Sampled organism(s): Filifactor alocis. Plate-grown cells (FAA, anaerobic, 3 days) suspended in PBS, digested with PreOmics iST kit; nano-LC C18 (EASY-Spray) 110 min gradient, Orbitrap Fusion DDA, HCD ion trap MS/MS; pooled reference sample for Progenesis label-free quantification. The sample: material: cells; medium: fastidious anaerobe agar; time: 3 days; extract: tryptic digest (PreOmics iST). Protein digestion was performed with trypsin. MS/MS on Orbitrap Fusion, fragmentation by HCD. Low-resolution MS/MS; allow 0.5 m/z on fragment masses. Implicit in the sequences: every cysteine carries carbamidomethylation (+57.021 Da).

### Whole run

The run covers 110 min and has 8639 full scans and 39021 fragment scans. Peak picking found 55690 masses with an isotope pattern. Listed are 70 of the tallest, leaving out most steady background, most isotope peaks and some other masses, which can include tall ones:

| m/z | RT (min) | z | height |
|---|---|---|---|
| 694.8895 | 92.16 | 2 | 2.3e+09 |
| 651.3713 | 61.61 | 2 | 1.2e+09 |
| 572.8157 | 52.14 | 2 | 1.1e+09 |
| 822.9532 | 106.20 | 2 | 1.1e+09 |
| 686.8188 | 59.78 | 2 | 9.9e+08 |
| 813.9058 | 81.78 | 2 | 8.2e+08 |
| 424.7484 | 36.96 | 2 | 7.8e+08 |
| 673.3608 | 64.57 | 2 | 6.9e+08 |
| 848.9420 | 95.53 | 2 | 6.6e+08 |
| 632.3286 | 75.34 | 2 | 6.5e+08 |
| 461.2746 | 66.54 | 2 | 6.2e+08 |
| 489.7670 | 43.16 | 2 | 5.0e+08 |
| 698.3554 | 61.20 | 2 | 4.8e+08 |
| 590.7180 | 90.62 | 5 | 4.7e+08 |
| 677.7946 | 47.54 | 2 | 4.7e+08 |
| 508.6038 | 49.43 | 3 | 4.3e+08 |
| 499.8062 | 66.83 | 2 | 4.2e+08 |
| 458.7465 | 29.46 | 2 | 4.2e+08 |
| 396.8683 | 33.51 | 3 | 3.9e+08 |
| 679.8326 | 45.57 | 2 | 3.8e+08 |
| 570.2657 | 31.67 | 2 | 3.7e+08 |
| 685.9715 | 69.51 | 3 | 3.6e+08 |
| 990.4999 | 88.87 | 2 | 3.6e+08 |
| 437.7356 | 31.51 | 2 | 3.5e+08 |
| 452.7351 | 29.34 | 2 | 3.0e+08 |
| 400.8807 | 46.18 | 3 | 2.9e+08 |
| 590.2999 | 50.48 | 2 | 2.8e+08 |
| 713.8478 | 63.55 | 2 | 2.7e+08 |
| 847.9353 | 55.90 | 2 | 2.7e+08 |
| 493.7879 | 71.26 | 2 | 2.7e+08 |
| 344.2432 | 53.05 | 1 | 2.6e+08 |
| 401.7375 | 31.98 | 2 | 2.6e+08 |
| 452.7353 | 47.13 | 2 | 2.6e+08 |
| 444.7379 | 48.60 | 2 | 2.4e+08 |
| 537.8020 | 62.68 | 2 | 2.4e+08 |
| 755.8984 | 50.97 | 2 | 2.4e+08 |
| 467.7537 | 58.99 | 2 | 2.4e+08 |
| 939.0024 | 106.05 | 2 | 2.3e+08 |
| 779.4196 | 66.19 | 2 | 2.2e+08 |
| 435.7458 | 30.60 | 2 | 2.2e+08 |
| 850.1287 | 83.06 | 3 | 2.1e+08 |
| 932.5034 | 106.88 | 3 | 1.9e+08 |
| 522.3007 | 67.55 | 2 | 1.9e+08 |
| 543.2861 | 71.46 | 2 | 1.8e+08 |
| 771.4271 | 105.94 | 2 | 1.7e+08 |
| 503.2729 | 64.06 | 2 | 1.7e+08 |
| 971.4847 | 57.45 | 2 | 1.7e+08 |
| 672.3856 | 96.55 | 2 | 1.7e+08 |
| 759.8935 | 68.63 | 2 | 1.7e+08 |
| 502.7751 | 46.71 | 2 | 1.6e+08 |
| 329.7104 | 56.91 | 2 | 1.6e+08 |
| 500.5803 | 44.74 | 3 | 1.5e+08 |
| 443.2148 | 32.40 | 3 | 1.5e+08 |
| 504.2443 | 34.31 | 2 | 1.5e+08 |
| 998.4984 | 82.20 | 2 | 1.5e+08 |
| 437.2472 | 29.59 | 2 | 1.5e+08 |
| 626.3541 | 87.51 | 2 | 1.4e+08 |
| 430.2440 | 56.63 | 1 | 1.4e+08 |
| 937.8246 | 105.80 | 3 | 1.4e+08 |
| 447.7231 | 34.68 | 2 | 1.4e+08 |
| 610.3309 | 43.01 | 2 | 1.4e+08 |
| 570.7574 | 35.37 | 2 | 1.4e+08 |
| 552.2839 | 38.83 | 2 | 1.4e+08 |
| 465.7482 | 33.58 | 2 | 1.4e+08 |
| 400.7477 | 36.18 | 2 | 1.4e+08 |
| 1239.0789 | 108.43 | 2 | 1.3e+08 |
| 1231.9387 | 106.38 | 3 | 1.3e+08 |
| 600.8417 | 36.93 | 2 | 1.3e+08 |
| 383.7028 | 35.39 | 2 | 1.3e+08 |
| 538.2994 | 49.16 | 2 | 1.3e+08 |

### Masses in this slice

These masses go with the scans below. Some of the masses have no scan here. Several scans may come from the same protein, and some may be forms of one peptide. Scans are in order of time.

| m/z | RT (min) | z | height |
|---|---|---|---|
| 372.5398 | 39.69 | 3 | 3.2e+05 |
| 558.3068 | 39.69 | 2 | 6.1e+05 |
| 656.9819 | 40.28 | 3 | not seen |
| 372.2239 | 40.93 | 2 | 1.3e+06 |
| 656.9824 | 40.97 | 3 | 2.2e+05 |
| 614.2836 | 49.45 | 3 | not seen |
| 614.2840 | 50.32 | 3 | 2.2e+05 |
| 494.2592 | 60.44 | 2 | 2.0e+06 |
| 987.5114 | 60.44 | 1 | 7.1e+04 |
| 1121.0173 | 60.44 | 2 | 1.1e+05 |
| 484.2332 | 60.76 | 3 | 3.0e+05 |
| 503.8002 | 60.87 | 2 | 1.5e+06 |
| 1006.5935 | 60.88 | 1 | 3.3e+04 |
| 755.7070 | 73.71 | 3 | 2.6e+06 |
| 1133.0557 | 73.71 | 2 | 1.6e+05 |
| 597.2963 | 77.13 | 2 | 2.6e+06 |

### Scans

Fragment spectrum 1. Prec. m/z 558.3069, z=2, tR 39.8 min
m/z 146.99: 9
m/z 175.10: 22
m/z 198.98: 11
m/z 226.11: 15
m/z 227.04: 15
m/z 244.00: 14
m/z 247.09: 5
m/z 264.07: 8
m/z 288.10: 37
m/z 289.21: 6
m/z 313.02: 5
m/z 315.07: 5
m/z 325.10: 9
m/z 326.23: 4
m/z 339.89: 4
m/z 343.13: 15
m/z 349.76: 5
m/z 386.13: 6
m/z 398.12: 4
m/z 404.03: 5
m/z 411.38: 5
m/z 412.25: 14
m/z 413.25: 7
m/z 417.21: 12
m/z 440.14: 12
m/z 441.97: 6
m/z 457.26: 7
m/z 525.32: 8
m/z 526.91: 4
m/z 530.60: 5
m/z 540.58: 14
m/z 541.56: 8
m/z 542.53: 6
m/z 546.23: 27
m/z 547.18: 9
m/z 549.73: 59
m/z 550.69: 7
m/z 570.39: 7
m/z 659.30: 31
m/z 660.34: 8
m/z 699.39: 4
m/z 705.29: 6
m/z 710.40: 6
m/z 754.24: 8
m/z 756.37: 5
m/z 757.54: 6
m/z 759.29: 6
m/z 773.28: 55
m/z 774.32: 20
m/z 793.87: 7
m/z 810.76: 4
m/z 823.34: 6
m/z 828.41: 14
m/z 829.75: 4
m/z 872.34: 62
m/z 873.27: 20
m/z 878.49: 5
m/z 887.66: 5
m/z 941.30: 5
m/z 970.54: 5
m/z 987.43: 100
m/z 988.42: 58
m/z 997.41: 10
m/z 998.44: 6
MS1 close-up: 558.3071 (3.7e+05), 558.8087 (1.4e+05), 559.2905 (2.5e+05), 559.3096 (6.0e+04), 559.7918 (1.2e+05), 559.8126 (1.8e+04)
Putative peptide: KDVNLEELR [0.99]
Protein: Uncharacterized protein (HMPREF0389_01316, D6GT78)
Matched peaks: 175.10 y1 | 226.11 b2-H2O | 227.04 b2-NH3 | 244.00 b2 | 288.10 y2 | 315.07 a3 | 325.10 b3-H2O | 343.13 b3 | 417.21 y3 | 440.14 b4-NH3 | 457.26 b4 | 546.23 y4 | 547.18 y4+i | 570.39 b5 | 659.30 y5 | 660.34 y5+i | 699.39 b6 | 756.37 y6-NH3 | 773.28 y6 | 774.32 y6+i | 828.41 b7 | 872.34 y7 | 873.27 y7+i | 941.30 b8 | 987.43 y8 | 988.42 y8+i

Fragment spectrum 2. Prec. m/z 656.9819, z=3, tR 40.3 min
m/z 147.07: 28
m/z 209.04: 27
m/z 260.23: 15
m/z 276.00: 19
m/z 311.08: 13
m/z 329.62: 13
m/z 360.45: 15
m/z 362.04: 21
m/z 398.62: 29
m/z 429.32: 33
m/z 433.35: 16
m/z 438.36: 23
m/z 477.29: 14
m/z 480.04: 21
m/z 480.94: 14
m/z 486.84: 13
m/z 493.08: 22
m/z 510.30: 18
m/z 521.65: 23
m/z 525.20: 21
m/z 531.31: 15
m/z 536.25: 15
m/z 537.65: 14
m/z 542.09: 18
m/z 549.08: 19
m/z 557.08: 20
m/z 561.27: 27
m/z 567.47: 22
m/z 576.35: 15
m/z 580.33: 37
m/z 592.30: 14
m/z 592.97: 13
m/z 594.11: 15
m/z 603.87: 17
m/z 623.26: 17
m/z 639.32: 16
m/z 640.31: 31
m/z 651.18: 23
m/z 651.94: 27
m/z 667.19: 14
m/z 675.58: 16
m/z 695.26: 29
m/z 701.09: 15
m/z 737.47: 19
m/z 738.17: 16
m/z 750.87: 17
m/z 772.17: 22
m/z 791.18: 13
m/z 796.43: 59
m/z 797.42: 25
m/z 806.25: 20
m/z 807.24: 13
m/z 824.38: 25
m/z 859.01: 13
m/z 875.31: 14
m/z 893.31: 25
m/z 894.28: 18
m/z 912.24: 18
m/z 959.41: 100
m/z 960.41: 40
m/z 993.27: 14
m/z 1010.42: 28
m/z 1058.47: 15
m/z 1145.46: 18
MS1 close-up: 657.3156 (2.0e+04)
Putative peptide: HALEDGNSSVYTDASFKK [0.99]
Protein: Uncharacterized protein (HMPREF0389_01316, D6GT78)
Matched peaks: 147.07 y1 | 209.04 b2 | 580.33 y5 | 623.26 b6 | 651.18 prec-H2O³⁺ | 695.26 y6 or b13²⁺ | 796.43 y7 | 797.42 y7+i | 824.38 b8 or y15²⁺ | 893.31 b9-H2O | 959.41 y8 | 960.41 y8+i | 1010.42 b10 | 1058.47 y9 | 1145.46 y10

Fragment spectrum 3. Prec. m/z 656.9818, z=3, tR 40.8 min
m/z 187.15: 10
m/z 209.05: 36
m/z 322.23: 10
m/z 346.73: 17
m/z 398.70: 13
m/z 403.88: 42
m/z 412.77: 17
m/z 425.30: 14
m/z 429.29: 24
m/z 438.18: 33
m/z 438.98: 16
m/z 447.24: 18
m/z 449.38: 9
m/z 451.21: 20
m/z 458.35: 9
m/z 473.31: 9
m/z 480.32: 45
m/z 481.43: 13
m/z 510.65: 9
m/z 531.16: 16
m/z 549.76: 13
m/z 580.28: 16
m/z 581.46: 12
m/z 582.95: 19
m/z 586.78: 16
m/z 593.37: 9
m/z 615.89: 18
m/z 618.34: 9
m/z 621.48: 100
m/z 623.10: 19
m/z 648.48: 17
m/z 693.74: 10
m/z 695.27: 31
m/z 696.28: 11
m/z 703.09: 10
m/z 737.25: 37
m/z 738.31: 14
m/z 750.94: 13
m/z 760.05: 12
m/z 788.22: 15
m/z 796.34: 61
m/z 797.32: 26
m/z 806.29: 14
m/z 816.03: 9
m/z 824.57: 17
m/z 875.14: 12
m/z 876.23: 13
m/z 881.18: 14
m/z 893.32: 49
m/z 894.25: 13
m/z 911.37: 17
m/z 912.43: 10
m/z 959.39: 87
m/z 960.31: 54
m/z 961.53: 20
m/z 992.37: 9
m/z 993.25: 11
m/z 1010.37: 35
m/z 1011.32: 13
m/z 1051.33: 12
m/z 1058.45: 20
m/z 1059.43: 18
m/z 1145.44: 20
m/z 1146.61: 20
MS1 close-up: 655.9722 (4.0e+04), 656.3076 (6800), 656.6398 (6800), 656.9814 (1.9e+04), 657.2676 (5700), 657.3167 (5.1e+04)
The same precursor as scan 2. Shared peaks include scan 2's b2, b10, y5, y7, y8, y9 and y10.
Putative peptide: HALEDGNSSVYTDASFKK [0.99]
Protein: Uncharacterized protein (HMPREF0389_01316, D6GT78)
Matched peaks: 209.05 b2 | 322.23 b3 | 398.70 y7²⁺ | 412.77 b8²⁺ | 447.24 b9-H2O²⁺ | 451.21 b4 | 480.32 y8²⁺ | 580.28 y5 | 695.27 y6 | 696.28 y6+i | 737.25 b7 | 738.31 b7+i | 760.05 y14²⁺ | 796.34 y7 | 797.32 y7+i | 806.29 b8-H2O | 824.57 y15²⁺ | 881.18 y16²⁺ | 893.32 b9-H2O | 894.25 b9-H2O+i | 911.37 b9 | 912.43 b9+i | 959.39 y8 | 960.31 y8+i | 992.37 b10-H2O | 1010.37 b10 | 1011.32 b10+i | 1058.45 y9 | 1145.44 y10

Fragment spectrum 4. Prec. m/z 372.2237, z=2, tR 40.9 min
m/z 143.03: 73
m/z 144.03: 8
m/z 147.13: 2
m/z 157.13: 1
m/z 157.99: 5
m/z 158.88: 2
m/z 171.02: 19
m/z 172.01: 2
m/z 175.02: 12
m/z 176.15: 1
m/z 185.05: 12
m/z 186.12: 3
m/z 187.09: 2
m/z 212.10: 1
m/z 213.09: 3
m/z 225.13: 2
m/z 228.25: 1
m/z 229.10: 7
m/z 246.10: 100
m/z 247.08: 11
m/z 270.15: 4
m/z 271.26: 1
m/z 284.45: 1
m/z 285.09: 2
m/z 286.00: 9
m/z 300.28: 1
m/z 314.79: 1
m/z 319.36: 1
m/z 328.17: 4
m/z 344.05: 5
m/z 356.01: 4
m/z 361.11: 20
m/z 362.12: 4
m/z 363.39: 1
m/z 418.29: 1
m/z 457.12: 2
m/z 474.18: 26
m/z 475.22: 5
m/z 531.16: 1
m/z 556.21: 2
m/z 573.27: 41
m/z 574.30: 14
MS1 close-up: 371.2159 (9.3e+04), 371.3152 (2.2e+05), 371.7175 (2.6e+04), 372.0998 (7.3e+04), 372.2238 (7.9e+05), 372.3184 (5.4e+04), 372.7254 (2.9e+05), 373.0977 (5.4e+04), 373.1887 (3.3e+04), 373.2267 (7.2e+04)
Putative peptide: GIVLDAR [0.99]
Protein: Uncharacterized protein (HMPREF0389_01316, D6GT78)
Matched peaks: 143.03 a2 | 157.99 y1-NH3 | 171.02 b2 | 175.02 y1 | 229.10 y2-NH3 | 246.10 y2 | 270.15 b3 | 344.05 y3-NH3 | 361.11 y3 | 362.12 y3+i | 474.18 y4 | 475.22 y4+i | 573.27 y5 | 574.30 y5+i

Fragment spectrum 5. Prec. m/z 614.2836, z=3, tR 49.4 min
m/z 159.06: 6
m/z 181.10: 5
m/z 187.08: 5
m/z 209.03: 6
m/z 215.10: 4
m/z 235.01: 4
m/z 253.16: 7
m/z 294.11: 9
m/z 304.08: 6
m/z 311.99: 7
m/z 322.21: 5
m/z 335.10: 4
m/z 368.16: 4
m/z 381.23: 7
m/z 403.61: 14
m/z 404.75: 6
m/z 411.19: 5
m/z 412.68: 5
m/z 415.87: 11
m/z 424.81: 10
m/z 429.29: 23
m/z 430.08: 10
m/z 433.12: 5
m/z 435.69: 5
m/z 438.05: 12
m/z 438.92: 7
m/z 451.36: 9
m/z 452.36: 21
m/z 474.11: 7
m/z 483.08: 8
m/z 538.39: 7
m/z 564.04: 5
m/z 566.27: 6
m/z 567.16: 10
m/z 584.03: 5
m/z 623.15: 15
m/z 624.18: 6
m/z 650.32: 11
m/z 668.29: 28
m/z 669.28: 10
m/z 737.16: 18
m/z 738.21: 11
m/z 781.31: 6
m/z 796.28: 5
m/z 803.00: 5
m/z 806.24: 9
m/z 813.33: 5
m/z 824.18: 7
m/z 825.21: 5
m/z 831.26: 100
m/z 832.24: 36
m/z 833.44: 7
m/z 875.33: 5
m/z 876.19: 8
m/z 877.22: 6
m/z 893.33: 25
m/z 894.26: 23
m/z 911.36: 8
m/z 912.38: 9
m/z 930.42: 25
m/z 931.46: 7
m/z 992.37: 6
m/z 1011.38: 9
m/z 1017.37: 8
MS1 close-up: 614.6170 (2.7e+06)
Relative to scan 3, this peptide measures about 128.09 Da lighter. The peaks in common include that scan's b2, b3, b7, b8²⁺ and b9. Moved by the same mass: scan 3's y6 to 567.16 (y5 here), y7 to 668.29 (y6 here), y8 to 831.26 (y7 here), y9 to 930.42 (y8 here), y10 to 1017.37 (y9 here).
Putative peptide: HALEDGNSSVYTDASFK [0.99]
Protein: Uncharacterized protein (HMPREF0389_01316, D6GT78)
Matched peaks: 181.10 a2 | 209.03 b2 | 294.11 y2 | 304.08 b3-H2O | 322.21 b3 | 381.23 y3 | 403.61 b8-H2O²⁺ | 412.68 b8²⁺ | 433.12 b4-H2O | 566.27 b5 | 567.16 y5 | 623.15 b6 | 624.18 b6+i | 650.32 y6-H2O | 668.29 y6 | 669.28 y6+i | 737.16 b7 | 738.21 b7+i | 806.24 b8-H2O | 813.33 y7-H2O | 824.18 b8 | 831.26 y7 | 832.24 y7+i | 893.33 b9-H2O | 911.36 b9 | 912.38 y8-H2O | 930.42 y8 | 931.46 y8+i | 992.37 b10-H2O | 1017.37 y9

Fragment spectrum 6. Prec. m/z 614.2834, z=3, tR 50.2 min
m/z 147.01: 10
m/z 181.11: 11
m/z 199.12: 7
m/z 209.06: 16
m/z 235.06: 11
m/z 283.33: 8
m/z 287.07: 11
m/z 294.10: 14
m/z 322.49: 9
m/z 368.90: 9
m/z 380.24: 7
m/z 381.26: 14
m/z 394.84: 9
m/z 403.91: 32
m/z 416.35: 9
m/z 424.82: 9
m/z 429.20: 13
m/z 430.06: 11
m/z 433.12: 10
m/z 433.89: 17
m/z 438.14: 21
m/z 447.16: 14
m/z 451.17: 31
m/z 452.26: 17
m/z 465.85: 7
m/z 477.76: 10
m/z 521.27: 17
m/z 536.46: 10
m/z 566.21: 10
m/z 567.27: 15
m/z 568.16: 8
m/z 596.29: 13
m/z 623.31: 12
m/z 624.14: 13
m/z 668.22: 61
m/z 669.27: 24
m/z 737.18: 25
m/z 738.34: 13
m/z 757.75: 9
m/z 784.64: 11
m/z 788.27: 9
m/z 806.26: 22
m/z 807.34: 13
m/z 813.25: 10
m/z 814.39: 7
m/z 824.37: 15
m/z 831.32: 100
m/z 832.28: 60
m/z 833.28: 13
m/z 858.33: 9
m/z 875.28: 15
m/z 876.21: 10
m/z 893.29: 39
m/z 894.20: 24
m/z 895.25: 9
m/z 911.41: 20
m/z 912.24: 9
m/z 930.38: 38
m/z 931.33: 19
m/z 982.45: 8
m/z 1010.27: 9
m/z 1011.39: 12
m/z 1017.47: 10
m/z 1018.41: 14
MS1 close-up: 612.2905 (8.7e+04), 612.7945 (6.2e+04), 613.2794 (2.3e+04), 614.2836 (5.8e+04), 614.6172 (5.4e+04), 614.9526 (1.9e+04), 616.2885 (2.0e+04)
The same precursor as scan 5. Recurring here: that scan's b9, y2, y3, y5, y6, y7, y8 and y9.
Putative peptide: HALEDGNSSVYTDASFK [0.99]
Protein: Uncharacterized protein (HMPREF0389_01316, D6GT78)
Matched peaks: 147.01 y1 | 181.11 a2 | 209.06 b2 | 294.10 y2 | 381.26 y3 | 403.91 b8-H2O²⁺ | 416.35 y7²⁺ | 447.16 b9-H2O²⁺ | 451.17 b4 | 465.85 y8²⁺ | 566.21 b5 | 567.27 y5 | 623.31 b6 | 668.22 y6 | 669.27 y6+i | 806.26 b8-H2O | 807.34 b8-H2O+i | 824.37 b8 | 831.32 y7 | 832.28 y7+i | 893.29 b9-H2O | 894.20 b9-H2O+i | 911.41 b9 | 912.24 b9+i | 930.38 y8 | 931.33 y8+i | 982.45 a10 | 1017.47 y9

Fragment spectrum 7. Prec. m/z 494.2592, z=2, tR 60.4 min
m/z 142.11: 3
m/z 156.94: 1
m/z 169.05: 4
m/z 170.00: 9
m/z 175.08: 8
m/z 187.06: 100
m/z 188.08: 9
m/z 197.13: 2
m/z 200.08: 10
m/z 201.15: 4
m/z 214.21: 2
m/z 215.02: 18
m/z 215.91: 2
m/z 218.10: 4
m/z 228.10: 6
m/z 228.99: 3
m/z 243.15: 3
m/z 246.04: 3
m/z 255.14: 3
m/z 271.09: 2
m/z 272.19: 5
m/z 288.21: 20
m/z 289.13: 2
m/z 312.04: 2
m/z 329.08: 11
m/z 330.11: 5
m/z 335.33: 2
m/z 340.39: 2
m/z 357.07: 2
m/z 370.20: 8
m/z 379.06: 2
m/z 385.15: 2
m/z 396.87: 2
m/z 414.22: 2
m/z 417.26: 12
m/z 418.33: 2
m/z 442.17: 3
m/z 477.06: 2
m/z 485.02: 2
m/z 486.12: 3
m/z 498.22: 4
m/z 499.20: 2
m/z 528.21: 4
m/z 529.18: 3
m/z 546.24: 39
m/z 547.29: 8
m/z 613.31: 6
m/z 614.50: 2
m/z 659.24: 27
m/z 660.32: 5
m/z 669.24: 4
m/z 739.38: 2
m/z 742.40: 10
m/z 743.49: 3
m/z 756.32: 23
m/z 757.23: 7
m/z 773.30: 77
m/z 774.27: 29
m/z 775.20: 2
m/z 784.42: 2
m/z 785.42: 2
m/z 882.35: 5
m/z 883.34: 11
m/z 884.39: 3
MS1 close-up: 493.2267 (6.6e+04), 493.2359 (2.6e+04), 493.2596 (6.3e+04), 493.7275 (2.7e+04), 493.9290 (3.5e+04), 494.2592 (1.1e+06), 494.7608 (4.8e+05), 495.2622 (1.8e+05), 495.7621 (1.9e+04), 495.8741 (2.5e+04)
Compared with scan 1, this peptide measures about 128.10 Da lighter. The peaks in common include scan 1's y1, y2, y3, y4, y5 and y6. Shifted by that mass: that scan's b3 to 215.02 (b2 here), b4 to 329.08 (b3 here), b5 to 442.17 (b4 here).
Putative peptide: DVNLEELR [0.99]
Protein: Uncharacterized protein (HMPREF0389_01316, D6GT78)
Matched peaks: 175.08 y1 | 187.06 a2 | 197.13 b2-H2O | 215.02 b2 | 288.21 y2 | 329.08 b3 | 417.26 y3 | 418.33 y3+i | 442.17 b4 | 528.21 y4-H2O | 546.24 y4 | 547.29 y4+i | 659.24 y5 | 660.32 y5+i | 756.32 y6-NH3 | 757.23 y6-NH3+i | 773.30 y6 | 774.27 y6+i

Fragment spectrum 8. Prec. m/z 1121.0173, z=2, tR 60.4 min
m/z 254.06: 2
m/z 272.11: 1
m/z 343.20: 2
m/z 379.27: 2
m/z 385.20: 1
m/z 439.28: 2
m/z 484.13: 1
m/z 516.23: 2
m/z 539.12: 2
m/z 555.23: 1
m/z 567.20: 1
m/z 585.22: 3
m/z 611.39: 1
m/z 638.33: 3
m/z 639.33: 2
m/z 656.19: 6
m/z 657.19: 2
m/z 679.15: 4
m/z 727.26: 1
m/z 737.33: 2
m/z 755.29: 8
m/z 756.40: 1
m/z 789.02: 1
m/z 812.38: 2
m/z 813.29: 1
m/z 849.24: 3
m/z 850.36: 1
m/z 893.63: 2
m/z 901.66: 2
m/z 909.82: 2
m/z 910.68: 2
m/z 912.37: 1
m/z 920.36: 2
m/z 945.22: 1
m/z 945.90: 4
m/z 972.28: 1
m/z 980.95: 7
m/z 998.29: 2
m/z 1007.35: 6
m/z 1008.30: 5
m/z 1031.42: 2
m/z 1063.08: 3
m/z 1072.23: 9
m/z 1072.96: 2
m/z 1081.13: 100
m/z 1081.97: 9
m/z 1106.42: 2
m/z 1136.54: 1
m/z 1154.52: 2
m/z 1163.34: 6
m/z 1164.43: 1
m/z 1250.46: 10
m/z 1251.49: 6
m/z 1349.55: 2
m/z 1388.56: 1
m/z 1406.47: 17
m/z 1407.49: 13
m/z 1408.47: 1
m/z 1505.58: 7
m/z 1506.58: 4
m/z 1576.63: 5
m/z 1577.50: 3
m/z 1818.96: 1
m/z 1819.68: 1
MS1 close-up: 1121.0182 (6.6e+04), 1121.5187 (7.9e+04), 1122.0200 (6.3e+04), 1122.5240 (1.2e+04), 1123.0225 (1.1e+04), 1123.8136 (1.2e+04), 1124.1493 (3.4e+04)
Putative peptide: not identified

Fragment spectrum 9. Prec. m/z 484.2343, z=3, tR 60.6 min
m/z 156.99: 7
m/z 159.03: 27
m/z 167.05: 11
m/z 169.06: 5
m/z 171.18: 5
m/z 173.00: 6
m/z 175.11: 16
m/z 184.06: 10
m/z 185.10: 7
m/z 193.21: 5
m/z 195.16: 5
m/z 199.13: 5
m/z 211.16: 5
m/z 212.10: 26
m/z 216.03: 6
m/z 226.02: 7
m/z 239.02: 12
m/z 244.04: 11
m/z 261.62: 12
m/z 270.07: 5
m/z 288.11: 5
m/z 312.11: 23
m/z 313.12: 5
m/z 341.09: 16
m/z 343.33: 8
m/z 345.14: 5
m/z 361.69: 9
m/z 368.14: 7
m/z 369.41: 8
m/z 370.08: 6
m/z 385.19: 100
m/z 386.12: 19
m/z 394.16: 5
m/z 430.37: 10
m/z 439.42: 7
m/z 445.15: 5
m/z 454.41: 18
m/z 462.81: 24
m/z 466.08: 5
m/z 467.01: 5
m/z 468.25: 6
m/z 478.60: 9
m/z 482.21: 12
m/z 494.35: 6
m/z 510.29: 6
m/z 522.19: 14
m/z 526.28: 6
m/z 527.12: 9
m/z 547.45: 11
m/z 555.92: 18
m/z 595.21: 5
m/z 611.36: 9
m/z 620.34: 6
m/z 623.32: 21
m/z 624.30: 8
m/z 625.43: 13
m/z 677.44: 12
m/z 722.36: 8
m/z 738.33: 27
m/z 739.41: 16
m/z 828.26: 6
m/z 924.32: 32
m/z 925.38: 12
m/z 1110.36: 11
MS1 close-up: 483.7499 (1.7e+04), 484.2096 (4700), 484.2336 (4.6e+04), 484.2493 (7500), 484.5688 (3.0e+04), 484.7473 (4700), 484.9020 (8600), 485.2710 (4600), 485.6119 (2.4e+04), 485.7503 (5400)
Putative peptide: PNEWWDTHPLR [0.99]
Protein: Uncharacterized protein (HMPREF0389_01316, D6GT78)
Matched peaks: 156.99 y1-H2O | 159.03 imm W | 175.11 y1 | 184.06 a2 | 193.21 y3²⁺ | 212.10 b2 | 261.62 y4²⁺ | 270.07 y2-H2O | 288.11 y2 | 312.11 y5²⁺ | 341.09 b3 | 368.14 y3-NH3 | 385.19 y3 | 386.12 y3+i | 462.81 y7²⁺ | 522.19 y4 | 527.12 b4 | 555.92 y8²⁺ | 611.36 y9-H2O²⁺ | 620.34 y9²⁺ | 623.32 y5 | 624.30 y5+i | 677.44 y10²⁺ | 738.33 y6 | 739.41 y6+i | 828.26 b6 | 924.32 y7 | 925.38 y7+i | 1110.36 y8

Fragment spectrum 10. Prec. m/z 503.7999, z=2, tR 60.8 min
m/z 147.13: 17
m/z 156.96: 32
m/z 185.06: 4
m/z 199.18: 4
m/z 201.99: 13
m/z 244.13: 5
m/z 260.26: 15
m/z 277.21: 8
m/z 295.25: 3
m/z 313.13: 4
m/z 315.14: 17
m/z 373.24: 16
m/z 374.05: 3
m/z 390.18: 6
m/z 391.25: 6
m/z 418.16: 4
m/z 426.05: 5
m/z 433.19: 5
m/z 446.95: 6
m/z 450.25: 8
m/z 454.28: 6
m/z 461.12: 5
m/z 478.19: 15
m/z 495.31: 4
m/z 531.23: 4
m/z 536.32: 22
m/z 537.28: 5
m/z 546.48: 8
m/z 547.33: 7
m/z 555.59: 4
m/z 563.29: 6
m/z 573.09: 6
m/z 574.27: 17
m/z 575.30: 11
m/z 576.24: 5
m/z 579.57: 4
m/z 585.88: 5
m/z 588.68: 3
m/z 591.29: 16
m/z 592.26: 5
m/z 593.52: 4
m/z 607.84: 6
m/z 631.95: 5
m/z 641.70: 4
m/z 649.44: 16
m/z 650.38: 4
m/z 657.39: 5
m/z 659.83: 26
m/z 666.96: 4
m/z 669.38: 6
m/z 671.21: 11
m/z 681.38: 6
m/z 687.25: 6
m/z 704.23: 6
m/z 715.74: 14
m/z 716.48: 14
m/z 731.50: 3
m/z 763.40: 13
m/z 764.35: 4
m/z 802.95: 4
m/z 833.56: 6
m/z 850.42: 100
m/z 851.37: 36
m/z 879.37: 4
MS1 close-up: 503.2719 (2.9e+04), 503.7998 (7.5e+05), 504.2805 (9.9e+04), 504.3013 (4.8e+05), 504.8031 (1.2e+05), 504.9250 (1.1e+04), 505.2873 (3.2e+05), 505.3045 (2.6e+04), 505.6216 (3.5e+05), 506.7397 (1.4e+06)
Putative peptide: GVSNLYLIK [0.99]
Protein: Uncharacterized protein (HMPREF0389_01316, D6GT78)
Matched peaks: 147.13 y1 | 156.96 b2 | 244.13 b3 | 260.26 y2 | 373.24 y3 | 374.05 y3+i | 454.28 b5-NH3 | 536.32 y4 | 537.28 y4+i | 649.44 y5 | 650.38 y5+i | 763.40 y6 | 764.35 y6+i | 850.42 y7 | 851.37 y7+i

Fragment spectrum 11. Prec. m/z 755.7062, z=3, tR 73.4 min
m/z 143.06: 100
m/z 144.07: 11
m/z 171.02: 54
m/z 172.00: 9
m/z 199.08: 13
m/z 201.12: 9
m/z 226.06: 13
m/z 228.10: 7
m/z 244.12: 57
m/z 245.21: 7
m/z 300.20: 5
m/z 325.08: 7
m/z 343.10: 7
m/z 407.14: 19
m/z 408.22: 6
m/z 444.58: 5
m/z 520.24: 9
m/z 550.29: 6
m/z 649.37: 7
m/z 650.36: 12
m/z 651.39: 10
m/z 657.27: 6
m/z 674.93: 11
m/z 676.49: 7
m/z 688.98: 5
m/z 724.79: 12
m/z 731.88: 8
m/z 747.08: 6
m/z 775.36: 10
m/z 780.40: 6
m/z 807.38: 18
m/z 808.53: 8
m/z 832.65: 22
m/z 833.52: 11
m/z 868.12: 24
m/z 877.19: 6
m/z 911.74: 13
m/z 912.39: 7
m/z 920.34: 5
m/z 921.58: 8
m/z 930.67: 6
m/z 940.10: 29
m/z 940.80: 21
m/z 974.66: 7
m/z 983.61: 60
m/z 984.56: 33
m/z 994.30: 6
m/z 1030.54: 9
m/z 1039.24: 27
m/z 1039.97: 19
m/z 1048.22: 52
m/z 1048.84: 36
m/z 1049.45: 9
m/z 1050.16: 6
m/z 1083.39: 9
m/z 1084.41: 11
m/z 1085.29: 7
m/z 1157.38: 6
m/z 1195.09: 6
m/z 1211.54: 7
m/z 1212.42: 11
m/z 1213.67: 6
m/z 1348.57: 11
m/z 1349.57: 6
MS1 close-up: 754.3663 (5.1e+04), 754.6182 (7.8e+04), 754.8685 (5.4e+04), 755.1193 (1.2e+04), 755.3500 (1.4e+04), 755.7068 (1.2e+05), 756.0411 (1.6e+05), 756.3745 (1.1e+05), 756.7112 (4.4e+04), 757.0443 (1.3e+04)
Putative peptide: AVESGSADSLHQYLSAELYPK [0.99]
Protein: Uncharacterized protein (HMPREF0389_01316, D6GT78)
Matched peaks: 143.06 a2 | 171.02 b2 | 226.06 y2-H2O | 244.12 y2 | 300.20 b3 | 325.08 y5²⁺ | 407.14 y3 | 408.22 y3+i | 520.24 y4 | 649.37 y5 | 674.93 y11²⁺ | 731.88 y12²⁺ or y20³⁺ | 775.36 y13²⁺ | 807.38 y7 | 808.53 y7+i | 832.65 y14²⁺ | 868.12 y15²⁺ | 911.74 y16²⁺ | 920.34 y8 | 940.10 y17²⁺ | 983.61 y18²⁺ | 1048.22 y19²⁺ | 1083.39 y9 | 1211.54 y10 | 1348.57 y11 | 1349.57 y11+i

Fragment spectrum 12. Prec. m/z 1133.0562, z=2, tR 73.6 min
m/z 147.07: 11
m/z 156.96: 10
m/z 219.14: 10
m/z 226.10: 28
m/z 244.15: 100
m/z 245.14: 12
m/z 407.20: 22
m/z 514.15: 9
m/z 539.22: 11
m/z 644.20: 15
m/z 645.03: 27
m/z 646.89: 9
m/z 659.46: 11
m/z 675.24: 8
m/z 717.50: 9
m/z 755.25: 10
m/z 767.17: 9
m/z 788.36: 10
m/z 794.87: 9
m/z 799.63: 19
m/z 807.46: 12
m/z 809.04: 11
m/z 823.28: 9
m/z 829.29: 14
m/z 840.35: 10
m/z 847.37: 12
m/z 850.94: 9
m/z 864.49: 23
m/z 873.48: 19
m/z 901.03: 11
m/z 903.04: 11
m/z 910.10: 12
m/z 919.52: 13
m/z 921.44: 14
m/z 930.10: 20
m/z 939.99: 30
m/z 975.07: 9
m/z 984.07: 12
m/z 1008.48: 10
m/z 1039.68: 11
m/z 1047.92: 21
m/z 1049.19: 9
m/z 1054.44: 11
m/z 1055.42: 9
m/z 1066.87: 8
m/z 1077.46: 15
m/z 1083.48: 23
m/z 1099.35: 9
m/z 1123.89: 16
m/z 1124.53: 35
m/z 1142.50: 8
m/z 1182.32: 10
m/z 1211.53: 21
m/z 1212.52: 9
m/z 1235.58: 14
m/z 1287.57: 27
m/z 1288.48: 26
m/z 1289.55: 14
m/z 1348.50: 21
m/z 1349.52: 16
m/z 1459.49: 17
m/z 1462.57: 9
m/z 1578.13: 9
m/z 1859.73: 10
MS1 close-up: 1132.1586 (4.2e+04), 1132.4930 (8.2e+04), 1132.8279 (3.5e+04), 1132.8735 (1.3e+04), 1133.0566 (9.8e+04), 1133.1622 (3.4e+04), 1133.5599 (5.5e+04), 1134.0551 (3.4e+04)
The same neutral mass as scan 11, at another charge and at about the same time. Recurring here: scan 11's y2, y3, y7, y9, y10, y11, y17²⁺ and y19²⁺.
Putative peptide: AVESGSADSLHQYLSAELYPK [0.99]
Protein: Uncharacterized protein (HMPREF0389_01316, D6GT78)
Matched peaks: 147.07 y1 | 226.10 y2-H2O | 244.15 y2 | 407.20 y3 | 807.46 y7 | 809.04 b16²⁺ | 873.48 b17²⁺ | 930.10 b18²⁺ | 939.99 y17²⁺ | 1047.92 y19²⁺ | 1054.44 b11 | 1055.42 b11+i | 1083.48 y9 | 1123.89 prec-H2O²⁺ | 1182.32 b12 | 1211.53 y10 | 1212.52 y10+i | 1348.50 y11 | 1349.52 y11+i

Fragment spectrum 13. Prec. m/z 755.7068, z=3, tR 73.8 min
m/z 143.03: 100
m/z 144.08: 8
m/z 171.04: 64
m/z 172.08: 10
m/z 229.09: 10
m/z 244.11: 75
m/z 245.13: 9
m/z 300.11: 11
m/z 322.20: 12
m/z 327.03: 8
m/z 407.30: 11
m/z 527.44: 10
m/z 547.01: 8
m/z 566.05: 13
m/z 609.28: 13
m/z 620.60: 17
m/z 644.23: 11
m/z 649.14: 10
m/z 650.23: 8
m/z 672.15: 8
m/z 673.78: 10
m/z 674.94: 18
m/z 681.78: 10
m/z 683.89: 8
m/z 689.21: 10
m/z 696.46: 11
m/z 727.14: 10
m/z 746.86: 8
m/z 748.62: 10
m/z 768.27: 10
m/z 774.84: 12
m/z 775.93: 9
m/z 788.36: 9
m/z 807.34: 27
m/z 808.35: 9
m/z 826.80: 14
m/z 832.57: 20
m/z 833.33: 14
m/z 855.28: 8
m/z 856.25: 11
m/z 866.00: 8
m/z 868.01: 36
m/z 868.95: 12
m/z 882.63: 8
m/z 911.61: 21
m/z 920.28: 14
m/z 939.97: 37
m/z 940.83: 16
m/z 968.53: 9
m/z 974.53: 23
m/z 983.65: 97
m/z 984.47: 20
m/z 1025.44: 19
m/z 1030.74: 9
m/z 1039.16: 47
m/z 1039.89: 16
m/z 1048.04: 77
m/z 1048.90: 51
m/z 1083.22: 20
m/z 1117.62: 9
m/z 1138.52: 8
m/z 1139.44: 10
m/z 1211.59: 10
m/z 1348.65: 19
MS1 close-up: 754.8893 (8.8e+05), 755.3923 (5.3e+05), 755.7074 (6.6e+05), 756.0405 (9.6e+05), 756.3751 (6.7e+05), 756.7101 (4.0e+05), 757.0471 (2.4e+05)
The same neutral mass as scan 12, at another charge and at about the same time. The peaks in common include that scan's y2, y3, y7, y10, y11, y17²⁺ and y19²⁺.
Putative peptide: AVESGSADSLHQYLSAELYPK [0.99]
Protein: Uncharacterized protein (HMPREF0389_01316, D6GT78)
Matched peaks: 143.03 a2 | 171.04 b2 | 244.11 y2 | 300.11 b3 | 407.30 y3 | 649.14 y5 | 673.78 b13²⁺ | 674.94 y11²⁺ | 689.21 a8 | 774.84 y13²⁺ | 807.34 y7 | 808.35 y7+i | 832.57 y14²⁺ | 868.01 y15²⁺ | 911.61 y16²⁺ | 939.97 y17²⁺ | 974.53 y18-H2O²⁺ | 983.65 y18²⁺ | 1039.16 y19-H2O²⁺ | 1048.04 y19²⁺ | 1211.59 y10 | 1348.65 y11

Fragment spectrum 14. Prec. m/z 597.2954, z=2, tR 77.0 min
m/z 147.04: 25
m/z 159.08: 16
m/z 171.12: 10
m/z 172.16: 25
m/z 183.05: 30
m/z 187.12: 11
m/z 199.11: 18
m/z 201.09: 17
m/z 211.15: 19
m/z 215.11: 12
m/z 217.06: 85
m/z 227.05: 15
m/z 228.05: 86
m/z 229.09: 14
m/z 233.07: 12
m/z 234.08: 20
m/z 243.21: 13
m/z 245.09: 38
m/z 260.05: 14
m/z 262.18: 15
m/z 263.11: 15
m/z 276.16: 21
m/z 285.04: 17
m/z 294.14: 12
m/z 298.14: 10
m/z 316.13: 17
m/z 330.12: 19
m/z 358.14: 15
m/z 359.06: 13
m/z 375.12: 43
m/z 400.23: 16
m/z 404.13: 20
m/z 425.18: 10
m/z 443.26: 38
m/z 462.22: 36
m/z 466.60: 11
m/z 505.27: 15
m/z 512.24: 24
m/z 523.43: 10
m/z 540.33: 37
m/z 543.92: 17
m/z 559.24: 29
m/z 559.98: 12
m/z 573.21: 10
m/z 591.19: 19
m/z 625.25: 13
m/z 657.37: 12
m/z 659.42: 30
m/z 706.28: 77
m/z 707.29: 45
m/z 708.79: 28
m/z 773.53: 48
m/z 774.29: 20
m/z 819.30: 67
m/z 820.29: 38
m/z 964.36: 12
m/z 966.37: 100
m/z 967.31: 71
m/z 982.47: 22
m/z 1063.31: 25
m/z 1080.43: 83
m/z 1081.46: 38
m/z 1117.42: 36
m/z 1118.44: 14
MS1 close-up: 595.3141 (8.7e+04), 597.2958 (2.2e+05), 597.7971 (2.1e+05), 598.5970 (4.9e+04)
Putative peptide: INFIDEWEK [0.99]
Protein: Uncharacterized protein (HMPREF0389_01316, D6GT78)
Matched peaks: 147.04 y1 | 159.08 imm W | 228.05 b2 | 276.16 y2 | 358.14 b3-NH3 | 375.12 b3 | 462.22 y3 | 573.21 y4-H2O | 591.19 y4 | 706.28 y5 | 707.29 y5+i | 819.30 y6 | 820.29 y6+i | 966.37 y7 | 967.31 y7+i | 1080.43 y8 | 1081.46 y8+i

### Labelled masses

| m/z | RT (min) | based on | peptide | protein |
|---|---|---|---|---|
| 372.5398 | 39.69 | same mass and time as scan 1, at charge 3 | KDVNLEELR | Uncharacterized protein (D6GT78) |
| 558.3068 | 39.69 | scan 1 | KDVNLEELR | Uncharacterized protein (D6GT78) |
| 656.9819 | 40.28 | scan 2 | HALEDGNSSVYTDASFKK | Uncharacterized protein (D6GT78) |
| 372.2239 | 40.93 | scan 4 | GIVLDAR | Uncharacterized protein (D6GT78) |
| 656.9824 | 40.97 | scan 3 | HALEDGNSSVYTDASFKK | Uncharacterized protein (D6GT78) |
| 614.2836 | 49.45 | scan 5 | HALEDGNSSVYTDASFK | Uncharacterized protein (D6GT78) |
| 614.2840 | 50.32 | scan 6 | HALEDGNSSVYTDASFK | Uncharacterized protein (D6GT78) |
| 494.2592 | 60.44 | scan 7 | DVNLEELR | Uncharacterized protein (D6GT78) |
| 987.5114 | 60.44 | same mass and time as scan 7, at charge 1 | DVNLEELR | Uncharacterized protein (D6GT78) |
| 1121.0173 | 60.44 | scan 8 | unknown | - |
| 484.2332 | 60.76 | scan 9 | PNEWWDTHPLR | Uncharacterized protein (D6GT78) |
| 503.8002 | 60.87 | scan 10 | GVSNLYLIK | Uncharacterized protein (D6GT78) |
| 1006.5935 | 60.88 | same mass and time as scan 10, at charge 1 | GVSNLYLIK | Uncharacterized protein (D6GT78) |
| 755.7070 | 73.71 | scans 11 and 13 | AVESGSADSLHQYLSAELYPK | Uncharacterized protein (D6GT78) |
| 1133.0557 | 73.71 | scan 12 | AVESGSADSLHQYLSAELYPK | Uncharacterized protein (D6GT78) |
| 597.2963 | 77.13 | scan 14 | INFIDEWEK | Uncharacterized protein (D6GT78) |

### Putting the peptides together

- Scans 1, 2, 3, 4, 5, 6, 7, 9, 10, 11, 12, 13 and 14: 9 peptides of Uncharacterized protein (HMPREF0389_01316, D6GT78). These scans cover residues 6-41, 53-61, 112-122 and 126-153 of its 192 residues.